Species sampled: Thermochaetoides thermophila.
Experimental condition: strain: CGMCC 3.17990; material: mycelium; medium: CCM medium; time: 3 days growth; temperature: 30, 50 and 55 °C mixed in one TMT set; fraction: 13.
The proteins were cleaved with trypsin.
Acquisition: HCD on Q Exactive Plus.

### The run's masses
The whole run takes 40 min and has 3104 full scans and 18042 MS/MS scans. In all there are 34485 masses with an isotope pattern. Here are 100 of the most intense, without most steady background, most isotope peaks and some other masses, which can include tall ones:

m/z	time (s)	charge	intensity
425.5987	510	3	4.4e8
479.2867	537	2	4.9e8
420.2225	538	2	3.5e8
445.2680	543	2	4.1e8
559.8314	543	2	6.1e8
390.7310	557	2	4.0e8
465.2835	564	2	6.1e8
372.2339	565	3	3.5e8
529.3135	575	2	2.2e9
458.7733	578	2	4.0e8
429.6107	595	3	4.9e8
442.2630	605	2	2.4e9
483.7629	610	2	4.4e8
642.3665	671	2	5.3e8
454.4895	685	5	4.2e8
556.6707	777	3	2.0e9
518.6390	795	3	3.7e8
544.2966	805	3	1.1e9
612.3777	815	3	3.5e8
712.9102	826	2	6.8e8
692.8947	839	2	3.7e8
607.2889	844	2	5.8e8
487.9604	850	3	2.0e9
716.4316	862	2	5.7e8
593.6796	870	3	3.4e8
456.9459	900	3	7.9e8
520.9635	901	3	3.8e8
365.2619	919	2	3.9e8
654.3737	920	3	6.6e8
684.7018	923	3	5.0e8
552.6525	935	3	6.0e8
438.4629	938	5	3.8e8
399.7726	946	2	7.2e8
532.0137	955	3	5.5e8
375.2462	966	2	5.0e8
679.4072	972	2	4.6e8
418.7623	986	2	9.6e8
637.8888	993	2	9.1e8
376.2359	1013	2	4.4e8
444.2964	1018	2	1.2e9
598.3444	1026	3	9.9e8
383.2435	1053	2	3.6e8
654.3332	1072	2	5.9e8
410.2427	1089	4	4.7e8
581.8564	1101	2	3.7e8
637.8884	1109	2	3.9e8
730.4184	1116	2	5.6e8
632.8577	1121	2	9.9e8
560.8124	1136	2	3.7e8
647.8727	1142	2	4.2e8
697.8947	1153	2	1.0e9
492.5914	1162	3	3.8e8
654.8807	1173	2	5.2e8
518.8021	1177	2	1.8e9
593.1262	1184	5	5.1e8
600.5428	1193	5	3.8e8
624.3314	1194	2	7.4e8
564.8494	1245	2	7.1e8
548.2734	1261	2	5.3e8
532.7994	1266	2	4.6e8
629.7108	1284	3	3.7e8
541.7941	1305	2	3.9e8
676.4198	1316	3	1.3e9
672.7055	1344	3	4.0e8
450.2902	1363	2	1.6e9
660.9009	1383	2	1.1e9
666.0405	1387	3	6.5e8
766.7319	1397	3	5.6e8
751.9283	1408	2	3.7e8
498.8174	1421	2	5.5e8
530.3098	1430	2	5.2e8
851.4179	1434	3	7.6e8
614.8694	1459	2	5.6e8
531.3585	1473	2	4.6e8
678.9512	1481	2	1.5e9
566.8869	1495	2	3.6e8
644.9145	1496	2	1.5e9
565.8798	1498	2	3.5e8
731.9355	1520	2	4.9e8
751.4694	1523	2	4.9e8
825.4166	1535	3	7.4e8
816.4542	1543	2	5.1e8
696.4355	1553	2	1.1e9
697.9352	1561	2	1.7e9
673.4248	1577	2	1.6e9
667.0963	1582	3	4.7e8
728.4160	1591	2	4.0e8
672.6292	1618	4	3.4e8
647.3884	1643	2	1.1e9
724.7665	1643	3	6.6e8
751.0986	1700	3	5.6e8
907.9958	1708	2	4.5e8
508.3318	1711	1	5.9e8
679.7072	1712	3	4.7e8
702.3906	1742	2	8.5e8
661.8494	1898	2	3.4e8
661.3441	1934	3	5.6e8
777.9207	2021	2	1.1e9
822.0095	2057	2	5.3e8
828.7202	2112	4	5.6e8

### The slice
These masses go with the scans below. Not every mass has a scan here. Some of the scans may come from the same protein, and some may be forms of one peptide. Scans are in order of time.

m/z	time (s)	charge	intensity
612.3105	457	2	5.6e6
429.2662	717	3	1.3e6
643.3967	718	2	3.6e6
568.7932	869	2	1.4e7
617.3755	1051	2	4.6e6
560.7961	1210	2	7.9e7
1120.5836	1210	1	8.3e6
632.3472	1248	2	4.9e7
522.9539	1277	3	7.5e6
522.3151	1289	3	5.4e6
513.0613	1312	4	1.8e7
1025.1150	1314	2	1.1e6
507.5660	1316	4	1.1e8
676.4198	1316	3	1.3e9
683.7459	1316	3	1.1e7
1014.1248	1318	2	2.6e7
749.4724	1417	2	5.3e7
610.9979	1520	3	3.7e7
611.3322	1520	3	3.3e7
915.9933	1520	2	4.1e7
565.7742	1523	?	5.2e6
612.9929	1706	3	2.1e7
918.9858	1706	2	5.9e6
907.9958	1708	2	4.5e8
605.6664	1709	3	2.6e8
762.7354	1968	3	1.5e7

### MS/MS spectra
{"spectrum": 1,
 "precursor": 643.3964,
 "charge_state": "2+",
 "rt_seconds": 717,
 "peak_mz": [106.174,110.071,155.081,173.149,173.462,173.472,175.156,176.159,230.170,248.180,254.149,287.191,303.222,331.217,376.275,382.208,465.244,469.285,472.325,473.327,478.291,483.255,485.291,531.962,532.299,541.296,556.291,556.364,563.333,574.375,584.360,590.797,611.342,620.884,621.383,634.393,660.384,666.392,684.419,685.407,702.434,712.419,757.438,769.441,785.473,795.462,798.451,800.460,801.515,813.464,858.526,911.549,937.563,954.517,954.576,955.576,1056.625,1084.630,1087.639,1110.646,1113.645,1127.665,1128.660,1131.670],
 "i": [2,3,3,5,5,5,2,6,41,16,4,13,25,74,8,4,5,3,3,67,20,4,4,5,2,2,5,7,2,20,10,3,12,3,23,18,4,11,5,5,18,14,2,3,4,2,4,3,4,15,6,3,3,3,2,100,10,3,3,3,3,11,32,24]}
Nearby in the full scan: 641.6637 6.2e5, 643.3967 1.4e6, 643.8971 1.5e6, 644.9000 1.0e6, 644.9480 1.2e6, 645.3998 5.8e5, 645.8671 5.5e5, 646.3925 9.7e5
Best candidate: (tmt)-TPGVQTPK(tmt)
Assignment confidence: secure
Lower-ranked matches: none
Peak assignments: 955.576 [y7] | 331.217 [b1] | 473.327 [y2] | 230.170 [whole tag] | 303.222 [a1] | 574.375 [y3] | 478.291 [y7^2] | 702.434 [y4] | 634.393 [prec-18^2] | 813.464 [b6] | 712.419 [b5] | 584.360 [b4] | 376.275 [y1] | 556.364 [y3-18] | 858.526 [y6] | 684.419 [y4-18] | 685.407 [y4-17] | 382.208 [internal PGVQ] | 483.255 [internal PGVQT] | 485.291 [b3] | 254.149 [internal PGV] | 785.473 [a6] | 155.081 [internal PG] | 937.563 [y7-18] | 469.285 [y7-18^2] | 795.462 [b6-18]

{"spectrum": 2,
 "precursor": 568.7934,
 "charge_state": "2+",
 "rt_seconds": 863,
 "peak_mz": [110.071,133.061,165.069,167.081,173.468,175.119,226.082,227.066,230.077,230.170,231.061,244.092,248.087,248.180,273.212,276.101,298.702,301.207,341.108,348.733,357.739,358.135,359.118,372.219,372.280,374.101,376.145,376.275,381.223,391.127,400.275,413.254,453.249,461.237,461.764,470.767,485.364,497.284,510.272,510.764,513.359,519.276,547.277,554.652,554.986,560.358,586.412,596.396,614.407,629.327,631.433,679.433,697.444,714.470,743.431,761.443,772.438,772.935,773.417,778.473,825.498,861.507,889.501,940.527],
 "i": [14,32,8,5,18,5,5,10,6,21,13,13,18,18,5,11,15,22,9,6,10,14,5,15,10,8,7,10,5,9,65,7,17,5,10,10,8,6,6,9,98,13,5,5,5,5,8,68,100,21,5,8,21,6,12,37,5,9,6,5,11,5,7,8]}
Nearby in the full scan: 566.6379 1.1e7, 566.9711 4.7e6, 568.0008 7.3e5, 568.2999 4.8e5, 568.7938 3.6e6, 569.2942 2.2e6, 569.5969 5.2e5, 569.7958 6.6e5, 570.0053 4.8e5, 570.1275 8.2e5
Best candidate: (tmt)-AVLTM(ox)QDN
Assignment confidence: secure
Lower-ranked matches: none
Peak assignments: 614.407 [b4] | 513.359 [b3] | 596.396 [b4-18] | 400.275 [b2] | 761.443 [b5] | 133.061 [y1] | 301.207 [b1] | 697.444 [b5-64] | 230.170 [whole tag] | 248.087 [y2] | 358.135 [y3-18] | 231.061 [y2-17] | 244.092 [internal QD] | 743.431 [b5-18] | 276.101 [internal M(ox)Q] | 825.498 [b6-64] | 372.280 [a2] | 391.127 [internal M(ox)QD] | 586.412 [a4] | 485.364 [a3] | 940.527 [b7-64] | 889.501 [b6] | 376.145 [y3] | 230.077 [y2-18] | 273.212 [a1] | 359.118 [y3-17] | 861.507 [a6]

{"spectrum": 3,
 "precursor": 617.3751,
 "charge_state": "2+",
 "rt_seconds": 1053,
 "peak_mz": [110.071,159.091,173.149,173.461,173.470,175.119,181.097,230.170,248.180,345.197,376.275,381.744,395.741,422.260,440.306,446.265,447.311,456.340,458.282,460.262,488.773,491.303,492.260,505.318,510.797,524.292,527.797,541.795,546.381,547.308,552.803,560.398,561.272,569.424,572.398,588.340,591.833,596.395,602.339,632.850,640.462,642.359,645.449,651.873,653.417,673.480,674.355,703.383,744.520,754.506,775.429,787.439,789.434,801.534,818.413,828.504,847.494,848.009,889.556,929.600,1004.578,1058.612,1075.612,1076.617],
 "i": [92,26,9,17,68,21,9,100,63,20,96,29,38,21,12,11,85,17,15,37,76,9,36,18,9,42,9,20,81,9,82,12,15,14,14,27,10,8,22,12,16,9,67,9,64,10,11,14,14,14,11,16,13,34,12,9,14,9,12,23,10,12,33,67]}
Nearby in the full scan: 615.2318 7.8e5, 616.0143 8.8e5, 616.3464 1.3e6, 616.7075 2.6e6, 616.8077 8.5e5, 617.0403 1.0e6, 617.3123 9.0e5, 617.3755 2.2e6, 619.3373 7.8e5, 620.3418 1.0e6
Best candidate: (tmt)-DSEILAK(tmt)
Assignment confidence: secure
Lower-ranked matches: none
Peak assignments: 230.170 [whole tag] | 376.275 [y1] | 447.311 [y2] | 345.197 [b1] | 787.439 [b5] | 561.272 [b3] | 889.556 [y6] | 560.398 [y3] | 674.355 [b4] | 673.480 [y4]

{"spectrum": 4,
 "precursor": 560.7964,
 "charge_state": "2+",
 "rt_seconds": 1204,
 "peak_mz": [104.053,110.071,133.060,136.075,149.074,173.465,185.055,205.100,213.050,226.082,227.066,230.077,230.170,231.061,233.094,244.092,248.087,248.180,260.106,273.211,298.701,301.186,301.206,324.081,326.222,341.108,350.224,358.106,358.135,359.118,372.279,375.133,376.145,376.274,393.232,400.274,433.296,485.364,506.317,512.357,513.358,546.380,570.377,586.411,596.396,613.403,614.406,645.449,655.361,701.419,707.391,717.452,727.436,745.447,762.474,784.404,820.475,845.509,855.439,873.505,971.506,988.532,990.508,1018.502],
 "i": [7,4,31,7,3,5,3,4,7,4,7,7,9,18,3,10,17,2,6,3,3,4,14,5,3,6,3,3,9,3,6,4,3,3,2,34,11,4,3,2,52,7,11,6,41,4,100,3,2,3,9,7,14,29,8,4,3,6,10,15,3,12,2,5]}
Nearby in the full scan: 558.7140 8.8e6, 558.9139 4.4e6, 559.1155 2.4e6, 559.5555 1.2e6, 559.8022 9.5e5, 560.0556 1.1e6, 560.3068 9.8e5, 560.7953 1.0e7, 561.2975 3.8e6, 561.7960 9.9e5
Against scan 2, the neutral mass is about 15.99 Da lighter. The peaks in common include scan 2's b1, b2, b3, b4, y1, y2 and y3. Shifted by that mass: that scan's b5 to 745.447, b6 to 873.505.
Best candidate: (tmt)-AVLTMQDN
Assignment confidence: secure
Lower-ranked matches: none
Peak assignments: 614.406 [b4] | 513.358 [b3] | 596.396 [b4-18] | 400.274 [b2] | 133.060 [y1] | 745.447 [b5] | 231.061 [y2-17] | 248.087 [y2] | 873.505 [b6] | 727.436 [b5-18] | 301.206 [b1] | 988.532 [b7] | 244.092 [internal QD] | 230.170 [whole tag] | 358.135 [y3-18] | 717.452 [a5] | 230.077 [y2-18] | 104.053 [immonium M] | 586.411 [a4] | 372.279 [a2] | 260.106 [internal MQ] | 845.509 [a6] | 485.364 [a3] | 375.133 [internal MQD] | 205.100 [internal TM-28] | 273.211 [a1] | 359.118 [y3-17] | 376.145 [y3] | 971.506 [b7-17] | 233.094 [internal TM]

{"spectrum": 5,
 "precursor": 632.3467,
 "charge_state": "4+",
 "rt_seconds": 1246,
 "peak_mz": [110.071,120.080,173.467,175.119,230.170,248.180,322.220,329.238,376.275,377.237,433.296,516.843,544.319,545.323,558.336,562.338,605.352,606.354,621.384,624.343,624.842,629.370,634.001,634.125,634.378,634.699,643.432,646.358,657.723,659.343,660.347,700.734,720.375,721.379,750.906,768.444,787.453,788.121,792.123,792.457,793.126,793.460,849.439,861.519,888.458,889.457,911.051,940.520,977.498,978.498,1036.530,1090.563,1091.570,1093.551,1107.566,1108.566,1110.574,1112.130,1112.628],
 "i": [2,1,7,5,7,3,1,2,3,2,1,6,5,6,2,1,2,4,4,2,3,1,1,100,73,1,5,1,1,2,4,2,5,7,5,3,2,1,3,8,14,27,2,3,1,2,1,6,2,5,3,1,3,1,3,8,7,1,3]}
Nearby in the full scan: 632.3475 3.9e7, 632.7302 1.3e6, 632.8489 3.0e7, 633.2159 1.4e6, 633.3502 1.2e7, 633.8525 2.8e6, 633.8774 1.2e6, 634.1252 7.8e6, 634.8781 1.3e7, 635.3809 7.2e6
Best candidate: not identified

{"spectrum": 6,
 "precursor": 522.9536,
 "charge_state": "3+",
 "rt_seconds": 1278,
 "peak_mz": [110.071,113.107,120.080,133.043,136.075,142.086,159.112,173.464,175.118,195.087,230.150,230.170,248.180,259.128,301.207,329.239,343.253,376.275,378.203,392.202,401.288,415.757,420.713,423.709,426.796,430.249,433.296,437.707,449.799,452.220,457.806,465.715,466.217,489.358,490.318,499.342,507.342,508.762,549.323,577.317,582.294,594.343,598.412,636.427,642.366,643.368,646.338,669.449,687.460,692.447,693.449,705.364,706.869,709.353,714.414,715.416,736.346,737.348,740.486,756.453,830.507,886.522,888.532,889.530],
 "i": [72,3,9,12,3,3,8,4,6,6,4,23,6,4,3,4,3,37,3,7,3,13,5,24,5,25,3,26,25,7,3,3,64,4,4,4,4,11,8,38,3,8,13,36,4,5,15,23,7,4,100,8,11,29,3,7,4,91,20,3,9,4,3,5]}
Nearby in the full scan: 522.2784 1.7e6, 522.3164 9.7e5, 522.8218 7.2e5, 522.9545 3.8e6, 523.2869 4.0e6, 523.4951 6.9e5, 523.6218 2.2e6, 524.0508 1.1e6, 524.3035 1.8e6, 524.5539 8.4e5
Best candidate: (tmt)-AEFC(cam)HGLFK(tmt)
Assignment confidence: secure
Lower-ranked matches: none
Peak assignments: 693.449 [y4] | 737.348 [b4] | 110.071 [immonium H] | 466.217 [b6^2] | 577.317 [b3] | 376.275 [y1] | 636.427 [y3] | 709.353 [a4] | 437.707 [b5^2] | 430.249 [b2] | 230.170 [whole tag] | 415.757 [y5^2] | 133.043 [immonium C(cam)] | 120.080 [immonium F] | 830.507 [y5] | 549.323 [a3] | 195.087 [internal HG] | 301.207 [b1]

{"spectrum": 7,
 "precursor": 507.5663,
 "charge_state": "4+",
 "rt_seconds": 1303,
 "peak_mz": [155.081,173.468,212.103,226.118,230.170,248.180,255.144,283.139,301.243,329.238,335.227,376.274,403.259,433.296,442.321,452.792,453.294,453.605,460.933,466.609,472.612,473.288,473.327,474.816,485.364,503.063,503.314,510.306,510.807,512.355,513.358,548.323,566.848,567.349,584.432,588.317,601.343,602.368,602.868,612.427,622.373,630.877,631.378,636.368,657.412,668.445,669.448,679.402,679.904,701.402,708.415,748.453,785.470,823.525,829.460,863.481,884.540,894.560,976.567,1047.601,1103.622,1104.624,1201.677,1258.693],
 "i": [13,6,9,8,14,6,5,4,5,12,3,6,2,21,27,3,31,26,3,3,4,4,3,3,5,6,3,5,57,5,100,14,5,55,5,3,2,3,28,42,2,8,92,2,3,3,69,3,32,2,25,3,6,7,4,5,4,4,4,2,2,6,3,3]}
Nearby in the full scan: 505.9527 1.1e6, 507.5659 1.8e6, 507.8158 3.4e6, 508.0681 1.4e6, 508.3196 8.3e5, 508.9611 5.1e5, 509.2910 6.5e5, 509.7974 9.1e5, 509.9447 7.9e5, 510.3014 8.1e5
Best candidate: (tmt)-VLAVGPGALDK(tmt)DGK(tmt)
Assignment confidence: secure
Lower-ranked matches: none
Peak assignments: 513.358 [b3] | 631.378 [y8^2] | 669.448 [b5] | 510.807 [y5^2] | 567.349 [y6^2] | 612.427 [b4] | 679.904 [y9^2] | 453.294 [y4^2] | 602.868 [y7^2] | 442.321 [b2] | 453.605 [y9^3] | 708.415 [y10^2] | 433.296 [y2] | 230.170 [whole tag] | 548.323 [y3] | 155.081 [internal GP] | 329.238 [b1] | 212.103 [internal GPG] | 226.118 [internal PGA] | 823.525 [b7] | 376.274 [y1] | 503.063 [prec-18^4] | 584.432 [a4] | 485.364 [a3] | 301.243 [a1] | 894.560 [b8] | 283.139 [internal GPGA] | 473.288 [internal DK(tmt)] | 472.612 [y10^3] | 588.317 [internal DK(tmt)D] | 503.314 [prec-17^4] | 657.412 [internal ALDK(tmt)] | 701.402 [internal LDK(tmt)D] | 622.373 [y8-18^2]

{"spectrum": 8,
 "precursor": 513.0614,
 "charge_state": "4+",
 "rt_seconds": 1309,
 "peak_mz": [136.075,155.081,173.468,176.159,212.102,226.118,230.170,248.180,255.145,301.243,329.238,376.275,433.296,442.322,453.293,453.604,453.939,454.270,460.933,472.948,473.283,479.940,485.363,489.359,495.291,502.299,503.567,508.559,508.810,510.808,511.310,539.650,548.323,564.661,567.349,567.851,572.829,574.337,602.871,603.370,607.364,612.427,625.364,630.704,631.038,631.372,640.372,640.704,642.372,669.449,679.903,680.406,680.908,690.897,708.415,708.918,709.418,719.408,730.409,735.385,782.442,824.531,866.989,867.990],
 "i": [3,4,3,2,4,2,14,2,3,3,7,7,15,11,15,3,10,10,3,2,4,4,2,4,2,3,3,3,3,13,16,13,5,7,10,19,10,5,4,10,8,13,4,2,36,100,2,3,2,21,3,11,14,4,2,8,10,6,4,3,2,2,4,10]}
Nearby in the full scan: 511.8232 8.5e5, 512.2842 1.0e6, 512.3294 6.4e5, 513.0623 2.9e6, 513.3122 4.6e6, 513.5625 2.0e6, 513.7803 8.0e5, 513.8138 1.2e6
Best candidate: no confident match

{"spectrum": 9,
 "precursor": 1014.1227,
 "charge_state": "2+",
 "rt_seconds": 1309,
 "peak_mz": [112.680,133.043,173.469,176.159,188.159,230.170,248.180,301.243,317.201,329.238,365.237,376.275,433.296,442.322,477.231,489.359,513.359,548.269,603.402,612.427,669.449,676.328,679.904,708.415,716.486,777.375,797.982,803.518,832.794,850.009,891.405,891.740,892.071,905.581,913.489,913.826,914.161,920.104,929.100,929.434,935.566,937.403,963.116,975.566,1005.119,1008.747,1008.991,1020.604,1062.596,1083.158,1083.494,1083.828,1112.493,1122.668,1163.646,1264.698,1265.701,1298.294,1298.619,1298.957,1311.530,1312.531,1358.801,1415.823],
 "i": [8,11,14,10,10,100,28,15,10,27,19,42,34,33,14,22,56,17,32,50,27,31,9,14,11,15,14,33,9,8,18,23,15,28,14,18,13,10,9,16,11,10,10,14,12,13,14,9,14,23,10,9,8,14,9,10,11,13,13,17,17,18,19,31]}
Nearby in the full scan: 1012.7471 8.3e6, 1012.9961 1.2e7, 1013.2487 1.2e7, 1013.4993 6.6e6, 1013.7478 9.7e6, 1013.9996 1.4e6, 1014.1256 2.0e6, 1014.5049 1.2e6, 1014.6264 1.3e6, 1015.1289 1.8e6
The same neutral mass as scan 7, at another charge and at about the same time. Recurring here: that scan's b2, b3, b4, b5, y1, y2, y9^2 and y10^2.
Best candidate: (tmt)-VLAVGPGALDK(tmt)DGK(tmt)
Assignment confidence: secure
Lower-ranked matches: none
Peak assignments: 230.170 [whole tag] | 513.359 [b3] | 612.427 [b4] | 376.275 [y1] | 433.296 [y2] | 442.322 [b2] | 1415.823 [y10] | 905.581 [y4] | 669.449 [b5] | 329.238 [b1] | 1358.801 [y9] | 301.243 [a1] | 708.415 [y10^2] | 797.982 [b12^2] | 1122.668 [b10] | 1005.119 [prec-18^2] | 1020.604 [y5] | 679.904 [y9^2] | 850.009 [y13^2]

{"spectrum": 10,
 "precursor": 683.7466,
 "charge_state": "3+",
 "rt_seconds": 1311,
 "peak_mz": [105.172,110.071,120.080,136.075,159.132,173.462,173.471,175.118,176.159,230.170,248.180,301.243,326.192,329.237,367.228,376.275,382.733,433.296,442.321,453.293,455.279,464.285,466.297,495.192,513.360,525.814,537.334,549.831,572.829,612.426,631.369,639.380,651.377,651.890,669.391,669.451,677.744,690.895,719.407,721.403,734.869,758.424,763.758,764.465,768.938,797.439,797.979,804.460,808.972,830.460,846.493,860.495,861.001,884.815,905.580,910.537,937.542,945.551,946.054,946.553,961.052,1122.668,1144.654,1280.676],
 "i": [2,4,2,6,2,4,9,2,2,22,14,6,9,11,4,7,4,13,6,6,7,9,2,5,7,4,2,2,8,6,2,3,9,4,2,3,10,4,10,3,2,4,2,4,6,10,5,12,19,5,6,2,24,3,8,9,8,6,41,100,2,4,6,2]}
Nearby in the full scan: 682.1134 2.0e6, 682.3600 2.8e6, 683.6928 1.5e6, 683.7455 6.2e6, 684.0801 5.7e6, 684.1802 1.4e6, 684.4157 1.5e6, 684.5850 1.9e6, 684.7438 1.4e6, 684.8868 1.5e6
Against scan 7, the neutral mass is about 21.98 Da heavier. The peaks in common include scan 7's b1, b2, b3, b4, b5, y1, y2 and y4^2. Moved by the same mass, divided by the ion's charge: scan 7's y9^2 to 690.895, y10^2 to 719.407.
Best candidate: (tmt)-VLAVGPGALDK(tmt)DGK(tmt) with a sodium ion in place of a proton (+21.982 Da); the site is not settled
Assignment confidence: probable
Lower-ranked matches: none
Peak assignments: 861.001 [y13^2] | 230.170 [whole tag] | 808.972 [b12^2] | 433.296 [y2] | 804.460 [y12^2] | 329.237 [b1] | 719.407 [y10^2] | 677.744 [prec-18^3] | 905.580 [y4] | 513.360 [b3] | 376.275 [y1] | 1144.654 [b10] | 768.938 [y11^2] | 301.243 [a1] | 453.293 [y4^2] | 612.426 [b4] | 442.321 [b2] | 690.895 [y9^2] | 669.451 [b5]

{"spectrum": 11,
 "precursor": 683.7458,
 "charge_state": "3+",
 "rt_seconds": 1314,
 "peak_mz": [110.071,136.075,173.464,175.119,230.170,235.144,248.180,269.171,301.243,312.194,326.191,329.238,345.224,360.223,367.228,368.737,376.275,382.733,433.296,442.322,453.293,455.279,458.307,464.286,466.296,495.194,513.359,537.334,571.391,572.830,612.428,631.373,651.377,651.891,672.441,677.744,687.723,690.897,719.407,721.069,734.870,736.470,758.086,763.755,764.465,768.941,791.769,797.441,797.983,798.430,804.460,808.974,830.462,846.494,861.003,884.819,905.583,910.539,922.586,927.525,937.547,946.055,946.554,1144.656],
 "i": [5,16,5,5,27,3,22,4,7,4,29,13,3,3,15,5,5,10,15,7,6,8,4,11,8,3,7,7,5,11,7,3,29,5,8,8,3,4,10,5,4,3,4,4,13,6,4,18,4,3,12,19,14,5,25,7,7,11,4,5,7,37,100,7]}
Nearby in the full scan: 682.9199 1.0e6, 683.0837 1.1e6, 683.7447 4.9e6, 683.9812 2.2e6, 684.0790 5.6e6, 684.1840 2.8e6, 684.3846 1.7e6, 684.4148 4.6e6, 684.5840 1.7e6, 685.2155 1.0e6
Same precursor as scan 10 and at about the same time. Recurring here: that scan's y2, y4, y4^2, y9^2, y10^2, y11^2, y12^2 and y13^2.
Best candidate: (tmt)-VLAVGPGALDK(tmt)DGK(tmt) with a sodium ion in place of a proton (+21.982 Da) (unlocalised)
Assignment confidence: probable
Lower-ranked matches: none
Peak assignments: 230.170 [whole tag] | 861.003 [y13^2] | 808.974 [b12^2] | 433.296 [y2] | 329.238 [b1] | 804.460 [y12^2] | 719.407 [y10^2] | 677.744 [prec-18^3] | 513.359 [b3] | 301.243 [a1] | 905.583 [y4] | 612.428 [b4] | 1144.656 [b10] | 442.322 [b2] | 768.941 [y11^2] | 453.293 [y4^2] | 376.275 [y1] | 690.897 [y9^2]

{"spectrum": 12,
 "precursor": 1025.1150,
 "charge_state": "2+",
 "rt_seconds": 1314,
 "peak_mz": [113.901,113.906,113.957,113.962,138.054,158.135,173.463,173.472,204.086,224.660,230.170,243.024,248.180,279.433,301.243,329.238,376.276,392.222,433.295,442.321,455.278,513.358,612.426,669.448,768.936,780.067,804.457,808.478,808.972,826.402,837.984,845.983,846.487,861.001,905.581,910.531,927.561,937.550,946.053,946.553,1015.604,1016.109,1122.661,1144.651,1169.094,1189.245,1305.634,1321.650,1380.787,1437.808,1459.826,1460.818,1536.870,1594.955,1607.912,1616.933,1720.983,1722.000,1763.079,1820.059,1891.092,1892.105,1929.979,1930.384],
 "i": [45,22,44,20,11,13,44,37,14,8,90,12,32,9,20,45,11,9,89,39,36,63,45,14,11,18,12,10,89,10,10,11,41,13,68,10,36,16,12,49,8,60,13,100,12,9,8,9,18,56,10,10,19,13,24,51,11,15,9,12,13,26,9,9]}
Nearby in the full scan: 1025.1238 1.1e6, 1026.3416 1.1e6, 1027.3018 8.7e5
Same neutral mass as scan 11, in a different charge state and at about the same time. Shared peaks include scan 11's b10, b12^2, y1, y2, y4, y11^2, y12^2 and y13^2.
Best candidate: (tmt)-VLAVGPGALDK(tmt)DGK(tmt), carrying a sodium ion in place of a proton (+21.982 Da) at an undetermined site
Assignment confidence: probable
Lower-ranked matches: none
Peak assignments: 1144.651 [b10] | 230.170 [whole tag] | 433.295 [y2] | 808.972 [b12^2] | 905.581 [y4] | 513.358 [b3] | 1016.109 [prec-18^2] | 1437.808 [y10] | 1616.933 [b12] | 329.238 [b1] | 612.426 [b4] | 442.321 [b2] | 1607.912 [y12] | 301.243 [a1] | 1536.870 [y11] | 1380.787 [y9] | 1722.000 [y13 iso1] | 669.448 [b5] | 861.001 [y13^2] | 804.457 [y12^2] | 1720.983 [y13] | 768.936 [y11^2] | 376.276 [y1]

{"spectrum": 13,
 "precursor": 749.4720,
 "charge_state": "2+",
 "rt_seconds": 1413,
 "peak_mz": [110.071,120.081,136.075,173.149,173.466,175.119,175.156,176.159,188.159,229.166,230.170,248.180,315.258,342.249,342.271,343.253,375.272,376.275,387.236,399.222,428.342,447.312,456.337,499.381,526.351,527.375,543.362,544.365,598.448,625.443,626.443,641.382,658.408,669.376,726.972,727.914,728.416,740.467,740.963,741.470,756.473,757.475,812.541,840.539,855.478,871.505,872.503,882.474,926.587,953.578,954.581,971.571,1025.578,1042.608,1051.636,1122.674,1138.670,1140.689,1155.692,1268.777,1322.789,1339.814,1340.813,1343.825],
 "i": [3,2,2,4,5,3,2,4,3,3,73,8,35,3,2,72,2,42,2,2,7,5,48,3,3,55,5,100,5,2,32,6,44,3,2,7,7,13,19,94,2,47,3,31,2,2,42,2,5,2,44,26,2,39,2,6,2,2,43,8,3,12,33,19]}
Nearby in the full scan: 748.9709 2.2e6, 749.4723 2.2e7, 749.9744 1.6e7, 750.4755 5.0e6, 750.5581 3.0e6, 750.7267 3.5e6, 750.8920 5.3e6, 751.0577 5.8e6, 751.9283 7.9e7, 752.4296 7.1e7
Best candidate: (tmt)-IIAVDVNPAK(tmt)
Assignment confidence: secure
Lower-ranked matches: none
Peak assignments: 544.365 [y3] | 741.470 [b5] | 230.170 [whole tag] | 343.253 [b1] | 527.375 [b3] | 456.337 [b2] | 757.475 [y5] | 954.581 [b7] | 658.408 [y4] | 1155.692 [y9] | 376.275 [y1] | 872.503 [y6] | 1042.608 [y8] | 315.258 [a1] | 626.443 [b4] | 840.539 [b6] | 971.571 [y7] | 740.963 [prec-17^2] | 740.467 [prec-18^2] | 428.342 [a2] | 1122.674 [b9] | 641.382 [y4-17] | 926.587 [a7] | 598.448 [a4] | 447.312 [y2] | 812.541 [a6] | 526.351 [y3-18] | 499.381 [a3] | 855.478 [y6-17] | 1051.636 [b8] | 1138.670 [y9-17] | 399.222 [internal IAVD] | 1025.578 [y8-17]

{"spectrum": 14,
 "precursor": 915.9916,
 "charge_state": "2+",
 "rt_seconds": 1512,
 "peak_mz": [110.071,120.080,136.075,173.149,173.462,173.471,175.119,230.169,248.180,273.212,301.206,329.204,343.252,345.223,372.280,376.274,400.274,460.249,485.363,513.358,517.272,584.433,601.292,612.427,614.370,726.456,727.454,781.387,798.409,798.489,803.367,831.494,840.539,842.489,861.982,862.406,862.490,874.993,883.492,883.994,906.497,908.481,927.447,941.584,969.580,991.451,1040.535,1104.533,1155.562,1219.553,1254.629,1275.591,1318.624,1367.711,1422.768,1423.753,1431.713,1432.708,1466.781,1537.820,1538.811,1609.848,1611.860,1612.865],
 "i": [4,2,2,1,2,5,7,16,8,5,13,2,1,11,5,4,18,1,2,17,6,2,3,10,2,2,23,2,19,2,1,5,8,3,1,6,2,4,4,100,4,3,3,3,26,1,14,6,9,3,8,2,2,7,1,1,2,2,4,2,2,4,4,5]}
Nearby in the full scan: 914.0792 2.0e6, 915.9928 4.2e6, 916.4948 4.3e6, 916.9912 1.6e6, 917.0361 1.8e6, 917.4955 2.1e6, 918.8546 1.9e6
Best candidate: (tmt)-AVLVDLEPGTM(ox)DAVR
Assignment confidence: secure
Lower-ranked matches: none
Peak assignments: 883.994 [prec-64^2] | 969.580 [b7] | 727.454 [b5] | 798.409 [y8-64] | 400.274 [b2] | 513.358 [b3] | 230.169 [whole tag] | 1040.535 [y10-64] | 301.206 [b1] | 345.223 [y3] | 612.427 [b4] | 1155.562 [y11-64] | 840.539 [b6] | 1254.629 [y12-64] | 175.119 [y1] | 1367.711 [y13-64] | 1104.533 [y10] | 862.406 [y8] | 372.280 [a2] | 273.212 [a1] | 1466.781 [y14-64] | 1219.553 [y11] | 941.584 [a7] | 927.447 [y9-64] | 1318.624 [y12] | 485.363 [a3] | 1432.708 [y13 iso1] | 584.433 [a4] | 1431.713 [y13] | 460.249 [y4] | 1422.768 [b12-64] | 991.451 [y9]

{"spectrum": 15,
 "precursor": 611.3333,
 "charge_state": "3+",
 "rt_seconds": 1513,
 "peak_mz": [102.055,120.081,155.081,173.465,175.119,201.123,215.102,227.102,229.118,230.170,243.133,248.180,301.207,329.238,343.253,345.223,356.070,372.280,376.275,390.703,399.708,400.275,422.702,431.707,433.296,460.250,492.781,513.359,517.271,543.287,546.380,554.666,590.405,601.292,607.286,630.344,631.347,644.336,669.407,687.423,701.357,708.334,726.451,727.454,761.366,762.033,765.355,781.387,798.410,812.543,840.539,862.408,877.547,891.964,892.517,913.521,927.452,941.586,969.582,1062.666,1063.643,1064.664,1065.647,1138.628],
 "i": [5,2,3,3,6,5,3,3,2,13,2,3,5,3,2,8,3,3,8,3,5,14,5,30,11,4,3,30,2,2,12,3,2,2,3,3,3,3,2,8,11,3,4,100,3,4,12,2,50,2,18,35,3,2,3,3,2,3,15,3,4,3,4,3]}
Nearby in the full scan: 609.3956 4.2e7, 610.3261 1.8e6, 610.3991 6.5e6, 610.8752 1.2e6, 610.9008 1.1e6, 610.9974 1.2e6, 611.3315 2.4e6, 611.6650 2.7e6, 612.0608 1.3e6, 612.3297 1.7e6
Best candidate: (tmt)-AVLVDLEPGTM(ox)DAVR isolated at M+1
Assignment confidence: secure
Lower-ranked matches: none
Peak assignments: 727.454 [b5] | 798.410 [y8-64] | 862.408 [y8] | 431.707 [y8^2] | 513.359 [b3] | 840.539 [b6] | 969.582 [b7] | 400.275 [b2] | 230.170 [whole tag] | 765.355 [y7] | 701.357 [y7-64] | 345.223 [y3] | 175.119 [y1] | 102.055 [immonium E] | 422.702 [y8-18^2] | 399.708 [y8-64^2] | 301.207 [b1] | 201.123 [internal DL-28] | 460.250 [y4] | 215.102 [internal VD] | 644.336 [y6-64] | 708.334 [y6] | 155.081 [internal PG] | 941.586 [a7] | 372.280 [a2] | 607.286 [y5] | 227.102 [internal EP] | 229.118 [internal DL] | 812.543 [a6] | 243.133 [internal LE] | 543.287 [y5-64] | 927.452 [y9-64]

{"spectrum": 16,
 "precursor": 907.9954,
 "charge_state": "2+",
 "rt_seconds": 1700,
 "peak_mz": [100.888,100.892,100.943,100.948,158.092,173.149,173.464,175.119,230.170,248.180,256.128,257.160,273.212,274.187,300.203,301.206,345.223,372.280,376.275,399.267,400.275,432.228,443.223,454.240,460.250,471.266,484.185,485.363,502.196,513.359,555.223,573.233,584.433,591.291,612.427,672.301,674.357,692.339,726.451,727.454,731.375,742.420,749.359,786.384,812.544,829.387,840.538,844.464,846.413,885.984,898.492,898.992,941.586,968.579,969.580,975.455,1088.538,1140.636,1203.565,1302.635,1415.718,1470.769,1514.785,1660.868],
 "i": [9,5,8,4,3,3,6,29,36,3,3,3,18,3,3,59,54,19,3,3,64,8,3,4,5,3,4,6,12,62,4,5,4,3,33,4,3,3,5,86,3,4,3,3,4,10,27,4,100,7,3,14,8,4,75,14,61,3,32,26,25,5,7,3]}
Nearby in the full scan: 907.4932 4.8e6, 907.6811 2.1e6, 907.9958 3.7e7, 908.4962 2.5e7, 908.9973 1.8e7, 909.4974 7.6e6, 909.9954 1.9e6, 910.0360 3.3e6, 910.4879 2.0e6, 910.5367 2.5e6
Against scan 14, the neutral mass is about 15.99 Da lighter. Shared peaks include scan 14's b3, b4, b5, b6, b7, y1, y3 and y4. Moved by the same mass: that scan's y8 to 846.413, y9 to 975.455, y10 to 1088.538, y11 to 1203.565, y12 to 1302.635.
Best candidate: (tmt)-AVLVDLEPGTMDAVR
Assignment confidence: secure
Lower-ranked matches: none
Peak assignments: 846.413 [y8] | 727.454 [b5] | 969.580 [b7] | 400.275 [b2] | 513.359 [b3] | 1088.538 [y10] | 301.206 [b1] | 345.223 [y3] | 230.170 [whole tag] | 612.427 [b4] | 1203.565 [y11] | 175.119 [y1] | 840.538 [b6] | 1302.635 [y12] | 1415.718 [y13] | 372.280 [a2] | 273.212 [a1] | 898.992 [prec-18^2] | 975.455 [y9] | 502.196 [internal PGTMD] | 829.387 [y8-17] | 941.586 [a7] | 1514.785 [y14] | 485.363 [a3] | 573.233 [internal PGTMDA] | 460.250 [y4] | 1470.769 [b12] | 584.433 [a4] | 812.544 [a6] | 591.291 [y5] | 749.359 [y7] | 158.092 [y1-17] | 443.223 [y4-17] | 256.128 [internal PGT] | 274.187 [y2] | 257.160 [y2-17] | 692.339 [y6]

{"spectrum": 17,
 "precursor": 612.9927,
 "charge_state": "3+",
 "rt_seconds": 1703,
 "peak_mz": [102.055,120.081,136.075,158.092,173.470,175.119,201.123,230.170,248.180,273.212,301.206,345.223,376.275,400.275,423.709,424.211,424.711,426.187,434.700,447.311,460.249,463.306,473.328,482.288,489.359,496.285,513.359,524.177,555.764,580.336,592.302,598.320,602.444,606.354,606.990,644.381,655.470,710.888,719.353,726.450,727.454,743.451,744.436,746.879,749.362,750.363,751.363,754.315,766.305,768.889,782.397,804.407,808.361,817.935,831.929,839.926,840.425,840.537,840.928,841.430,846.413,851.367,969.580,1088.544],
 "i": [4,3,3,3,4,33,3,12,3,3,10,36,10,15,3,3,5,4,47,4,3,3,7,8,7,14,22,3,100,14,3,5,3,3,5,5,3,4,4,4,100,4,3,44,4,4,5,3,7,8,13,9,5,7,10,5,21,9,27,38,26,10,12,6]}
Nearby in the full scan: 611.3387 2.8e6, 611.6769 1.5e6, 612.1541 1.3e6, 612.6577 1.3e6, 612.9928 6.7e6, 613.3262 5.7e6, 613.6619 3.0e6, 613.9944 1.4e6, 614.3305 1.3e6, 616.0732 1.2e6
Against scan 16, the neutral mass is about 21.98 Da heavier. The peaks in common include that scan's b3, b5, b6, y1, y3, y4, y7 and y8.
Best candidate: (tmt)-AVLVDLEPGTMDAVR, carrying a sodium ion in place of a proton (+21.982 Da) at an undetermined site
Assignment confidence: probable
Lower-ranked matches: none
Peak assignments: 555.764 [y10^2] | 727.454 [b5] | 345.223 [y3] | 175.119 [y1] | 846.413 [y8] | 513.359 [b3] | 400.275 [b2] | 230.170 [whole tag] | 301.206 [b1] | 840.537 [b6] | 768.889 [y14^2] | 606.990 [prec-18^3] | 719.353 [y13^2] | 749.362 [y7] | 460.249 [y4] | 273.212 [a1] | 158.092 [y1-17] | 423.709 [y8^2]

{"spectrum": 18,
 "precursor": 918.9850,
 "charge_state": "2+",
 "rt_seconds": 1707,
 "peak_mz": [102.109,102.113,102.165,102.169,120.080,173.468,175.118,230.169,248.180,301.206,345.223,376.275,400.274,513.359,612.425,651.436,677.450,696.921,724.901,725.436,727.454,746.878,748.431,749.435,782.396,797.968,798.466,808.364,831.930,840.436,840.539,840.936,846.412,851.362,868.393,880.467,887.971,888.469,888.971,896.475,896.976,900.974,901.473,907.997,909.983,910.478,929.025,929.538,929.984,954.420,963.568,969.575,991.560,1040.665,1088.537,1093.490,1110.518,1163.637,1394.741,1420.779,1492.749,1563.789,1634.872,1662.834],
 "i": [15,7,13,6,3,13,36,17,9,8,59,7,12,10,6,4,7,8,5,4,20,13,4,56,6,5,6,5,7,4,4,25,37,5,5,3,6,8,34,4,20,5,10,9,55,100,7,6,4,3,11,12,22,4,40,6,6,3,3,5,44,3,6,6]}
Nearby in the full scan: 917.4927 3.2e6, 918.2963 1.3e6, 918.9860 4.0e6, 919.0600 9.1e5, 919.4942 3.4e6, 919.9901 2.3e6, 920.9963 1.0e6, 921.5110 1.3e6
Same neutral mass as scan 17, in a different charge state and at about the same time. A modification may sit on another residue here, which would move the fragments between the two sites. Shared peaks include scan 17's b1, b2, b3, y1, y3 and y8.
Best candidate: (tmt)-AVLVDLEPGTMDAVR with a sodium ion in place of a proton (+21.982 Da) (unlocalised)
Assignment confidence: probable
Lower-ranked matches: none
Peak assignments: 910.478 [prec-17^2] | 345.223 [y3] | 749.435 [b5] | 909.983 [prec-18^2] | 1492.749 [b12] | 1088.537 [y10] | 846.412 [y8] | 175.118 [y1] | 991.560 [b7] | 230.169 [whole tag] | 400.274 [b2] | 963.568 [a7] | 513.359 [b3] | 301.206 [b1] | 612.425 [b4] | 1563.789 [b13]

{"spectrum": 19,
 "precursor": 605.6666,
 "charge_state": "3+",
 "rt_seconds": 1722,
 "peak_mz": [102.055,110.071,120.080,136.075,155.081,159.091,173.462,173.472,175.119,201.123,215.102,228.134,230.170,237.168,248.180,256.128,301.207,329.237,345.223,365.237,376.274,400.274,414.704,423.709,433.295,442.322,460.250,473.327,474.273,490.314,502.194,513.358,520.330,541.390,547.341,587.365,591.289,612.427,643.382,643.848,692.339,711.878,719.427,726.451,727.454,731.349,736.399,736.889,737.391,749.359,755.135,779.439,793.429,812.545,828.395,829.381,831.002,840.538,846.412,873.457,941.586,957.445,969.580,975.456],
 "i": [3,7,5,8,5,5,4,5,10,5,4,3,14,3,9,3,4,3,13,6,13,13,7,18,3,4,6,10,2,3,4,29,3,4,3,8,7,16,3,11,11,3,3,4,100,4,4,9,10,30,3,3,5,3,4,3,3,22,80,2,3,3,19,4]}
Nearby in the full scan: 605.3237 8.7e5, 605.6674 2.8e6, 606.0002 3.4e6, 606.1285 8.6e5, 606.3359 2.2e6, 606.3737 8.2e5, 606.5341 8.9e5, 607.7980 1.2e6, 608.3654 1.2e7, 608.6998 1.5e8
The same neutral mass as scan 16, at another charge and at about the same time. Recurring here: scan 16's y1, y3, y4, y5, y6, y7, y8 and y9.
Best candidate: (tmt)-AVLVDLEPGTMDAVR
Assignment confidence: secure
Lower-ranked matches: none
Peak assignments: 727.454 [b5] | 846.412 [y8] | 749.359 [y7] | 513.358 [b3] | 840.538 [b6] | 969.580 [b7] | 423.709 [y8^2] | 612.427 [b4] | 230.170 [whole tag] | 400.274 [b2] | 345.223 [y3] | 692.339 [y6] | 175.119 [y1] | 414.704 [y8-18^2] | 591.289 [y5] | 460.250 [y4] | 155.081 [internal PG] | 301.207 [b1] | 828.395 [y8-18] | 215.102 [internal VD] | 731.349 [y7-18] | 975.456 [y9] | 502.194 [internal PGTMD] | 102.055 [immonium E] | 256.128 [internal PGT] | 957.445 [y9-18] | 829.381 [y8-17] | 941.586 [a7] | 812.545 [a6]

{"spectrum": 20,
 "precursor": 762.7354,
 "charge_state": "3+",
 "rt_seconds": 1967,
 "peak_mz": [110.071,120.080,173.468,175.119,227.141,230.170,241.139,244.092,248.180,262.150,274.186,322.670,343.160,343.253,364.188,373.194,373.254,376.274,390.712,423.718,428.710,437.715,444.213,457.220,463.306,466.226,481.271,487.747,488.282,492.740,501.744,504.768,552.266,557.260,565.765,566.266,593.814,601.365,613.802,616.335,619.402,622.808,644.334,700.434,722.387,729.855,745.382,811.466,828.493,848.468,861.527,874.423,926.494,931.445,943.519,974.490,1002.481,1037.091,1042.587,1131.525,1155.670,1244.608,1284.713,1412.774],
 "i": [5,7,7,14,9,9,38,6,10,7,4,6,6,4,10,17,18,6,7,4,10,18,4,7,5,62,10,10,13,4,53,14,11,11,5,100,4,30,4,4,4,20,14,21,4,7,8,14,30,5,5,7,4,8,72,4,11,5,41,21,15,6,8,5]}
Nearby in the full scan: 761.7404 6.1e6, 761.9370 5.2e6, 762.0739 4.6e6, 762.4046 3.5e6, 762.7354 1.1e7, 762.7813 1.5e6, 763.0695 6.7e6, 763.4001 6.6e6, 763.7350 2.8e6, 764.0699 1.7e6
Best candidate: (tmt)-GH(cam)YTEGAELVDQVLDVVR
Assignment confidence: favoured
Lower-ranked matches: none
Peak assignments: 566.266 [b8^2] | 943.519 [y8] | 466.226 [b6^2] | 501.744 [b7^2] | 1042.587 [y9] | 241.139 [b2^2] | 828.493 [y7] | 601.365 [y5] | 700.434 [y6] | 1131.525 [b8] | 622.808 [b9^2] | 373.254 [y3] | 437.715 [b5^2] | 373.194 [b4^2] | 1155.670 [y10] | 175.119 [y1] | 811.466 [y7-17] | 644.334 [b3] | 488.282 [y4] | 1002.481 [b7] | 557.260 [b8-18^2] | 481.271 [b2] | 364.188 [b4-18^2] | 428.710 [b5-18^2] | 230.170 [whole tag] | 931.445 [b6] | 1284.713 [y11] | 745.382 [b4] | 874.423 [b5] | 457.220 [b6-18^2] | 729.855 [b11^2] | 322.670 [b3^2] | 244.092 [internal DQ] | 1244.608 [b9] | 343.160 [internal VDQ] | 110.071 [immonium H] | 1412.774 [y13] | 613.802 [b9-18^2] | 616.335 [a3] | 492.740 [b7-18^2] | 926.494 [y8-17] | 974.490 [a7] | 274.186 [y2]

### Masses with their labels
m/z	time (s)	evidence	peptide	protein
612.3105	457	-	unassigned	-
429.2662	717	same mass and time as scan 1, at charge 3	(tmt)-TPGVQTPK(tmt)	cystathionine gamma-synthase (G0SAY7)
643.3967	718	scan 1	(tmt)-TPGVQTPK(tmt)	cystathionine gamma-synthase (G0SAY7)
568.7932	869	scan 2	(tmt)-AVLTM(ox)QDN	S-(hydroxymethyl)glutathione dehydrogenase (G0SDQ6)
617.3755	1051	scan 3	(tmt)-DSEILAK(tmt)	Putative mitochondrial 10 kDa heat shock protein (G0S4L1)
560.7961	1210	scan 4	(tmt)-AVLTMQDN	S-(hydroxymethyl)glutathione dehydrogenase (G0SDQ6)
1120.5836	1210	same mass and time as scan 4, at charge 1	(tmt)-AVLTMQDN	S-(hydroxymethyl)glutathione dehydrogenase (G0SDQ6)
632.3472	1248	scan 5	unassigned	-
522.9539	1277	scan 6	(tmt)-AEFC(cam)HGLFK(tmt)	cystathionine gamma-synthase (G0SAY7)
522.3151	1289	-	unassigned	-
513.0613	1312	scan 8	unassigned	-
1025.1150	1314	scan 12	(tmt)-VLAVGPGALDK(tmt)DGK(tmt) with a sodium ion in place of a proton (+21.982 Da) (unlocalised)	Putative mitochondrial 10 kDa heat shock protein (G0S4L1)
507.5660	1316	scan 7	(tmt)-VLAVGPGALDK(tmt)DGK(tmt)	Putative mitochondrial 10 kDa heat shock protein (G0S4L1)
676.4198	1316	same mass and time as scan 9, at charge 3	(tmt)-VLAVGPGALDK(tmt)DGK(tmt)	Putative mitochondrial 10 kDa heat shock protein (G0S4L1)
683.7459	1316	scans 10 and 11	(tmt)-VLAVGPGALDK(tmt)DGK(tmt) with a sodium ion in place of a proton (+21.982 Da); the site is not settled	Putative mitochondrial 10 kDa heat shock protein (G0S4L1)
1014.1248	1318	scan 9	(tmt)-VLAVGPGALDK(tmt)DGK(tmt)	Putative mitochondrial 10 kDa heat shock protein (G0S4L1)
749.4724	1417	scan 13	(tmt)-IIAVDVNPAK(tmt)	S-(hydroxymethyl)glutathione dehydrogenase (G0SDQ6)
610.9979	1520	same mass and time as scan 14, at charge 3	(tmt)-AVLVDLEPGTM(ox)DAVR	Tubulin beta chain (G0SA54)
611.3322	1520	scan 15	(tmt)-AVLVDLEPGTM(ox)DAVR isolated at M+1	Tubulin beta chain (G0SA54)
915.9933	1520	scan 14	(tmt)-AVLVDLEPGTM(ox)DAVR	Tubulin beta chain (G0SA54)
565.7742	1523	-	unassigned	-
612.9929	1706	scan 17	(tmt)-AVLVDLEPGTMDAVR with a sodium ion in place of a proton (+21.982 Da) (unlocalised)	Tubulin beta chain (G0SA54)
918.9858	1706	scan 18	(tmt)-AVLVDLEPGTMDAVR + a sodium ion in place of a proton (+21.982 Da) (site open)	Tubulin beta chain (G0SA54)
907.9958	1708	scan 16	(tmt)-AVLVDLEPGTMDAVR	Tubulin beta chain (G0SA54)
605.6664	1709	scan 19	(tmt)-AVLVDLEPGTMDAVR	Tubulin beta chain (G0SA54)
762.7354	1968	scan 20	(tmt)-GH(cam)YTEGAELVDQVLDVVR (uncertain)	Tubulin beta chain (G0SA54), if the peptide is right

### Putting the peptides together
- Scans 1 and 6: 2 peptides of cystathionine gamma-synthase (CTHT_0048260, G0SAY7, Chaetomium thermophilum). These scans cover residues 154-162 and 192-199 of its 621 residues.
- Scans 2, 4 and 13: 2 peptides of S-(hydroxymethyl)glutathione dehydrogenase (CTHT_0052630, G0SDQ6, Chaetomium thermophilum). These scans cover residues 224-233 and 377-384 of its 384 residues.
- Scans 3, 7, 9, 10, 11 and 12: 2 peptides of Putative mitochondrial 10 kDa heat shock protein (CTHT_0031390, G0S4L1, Chaetomium thermophilum). These scans cover residues 49-62 and 96-102 of its 105 residues.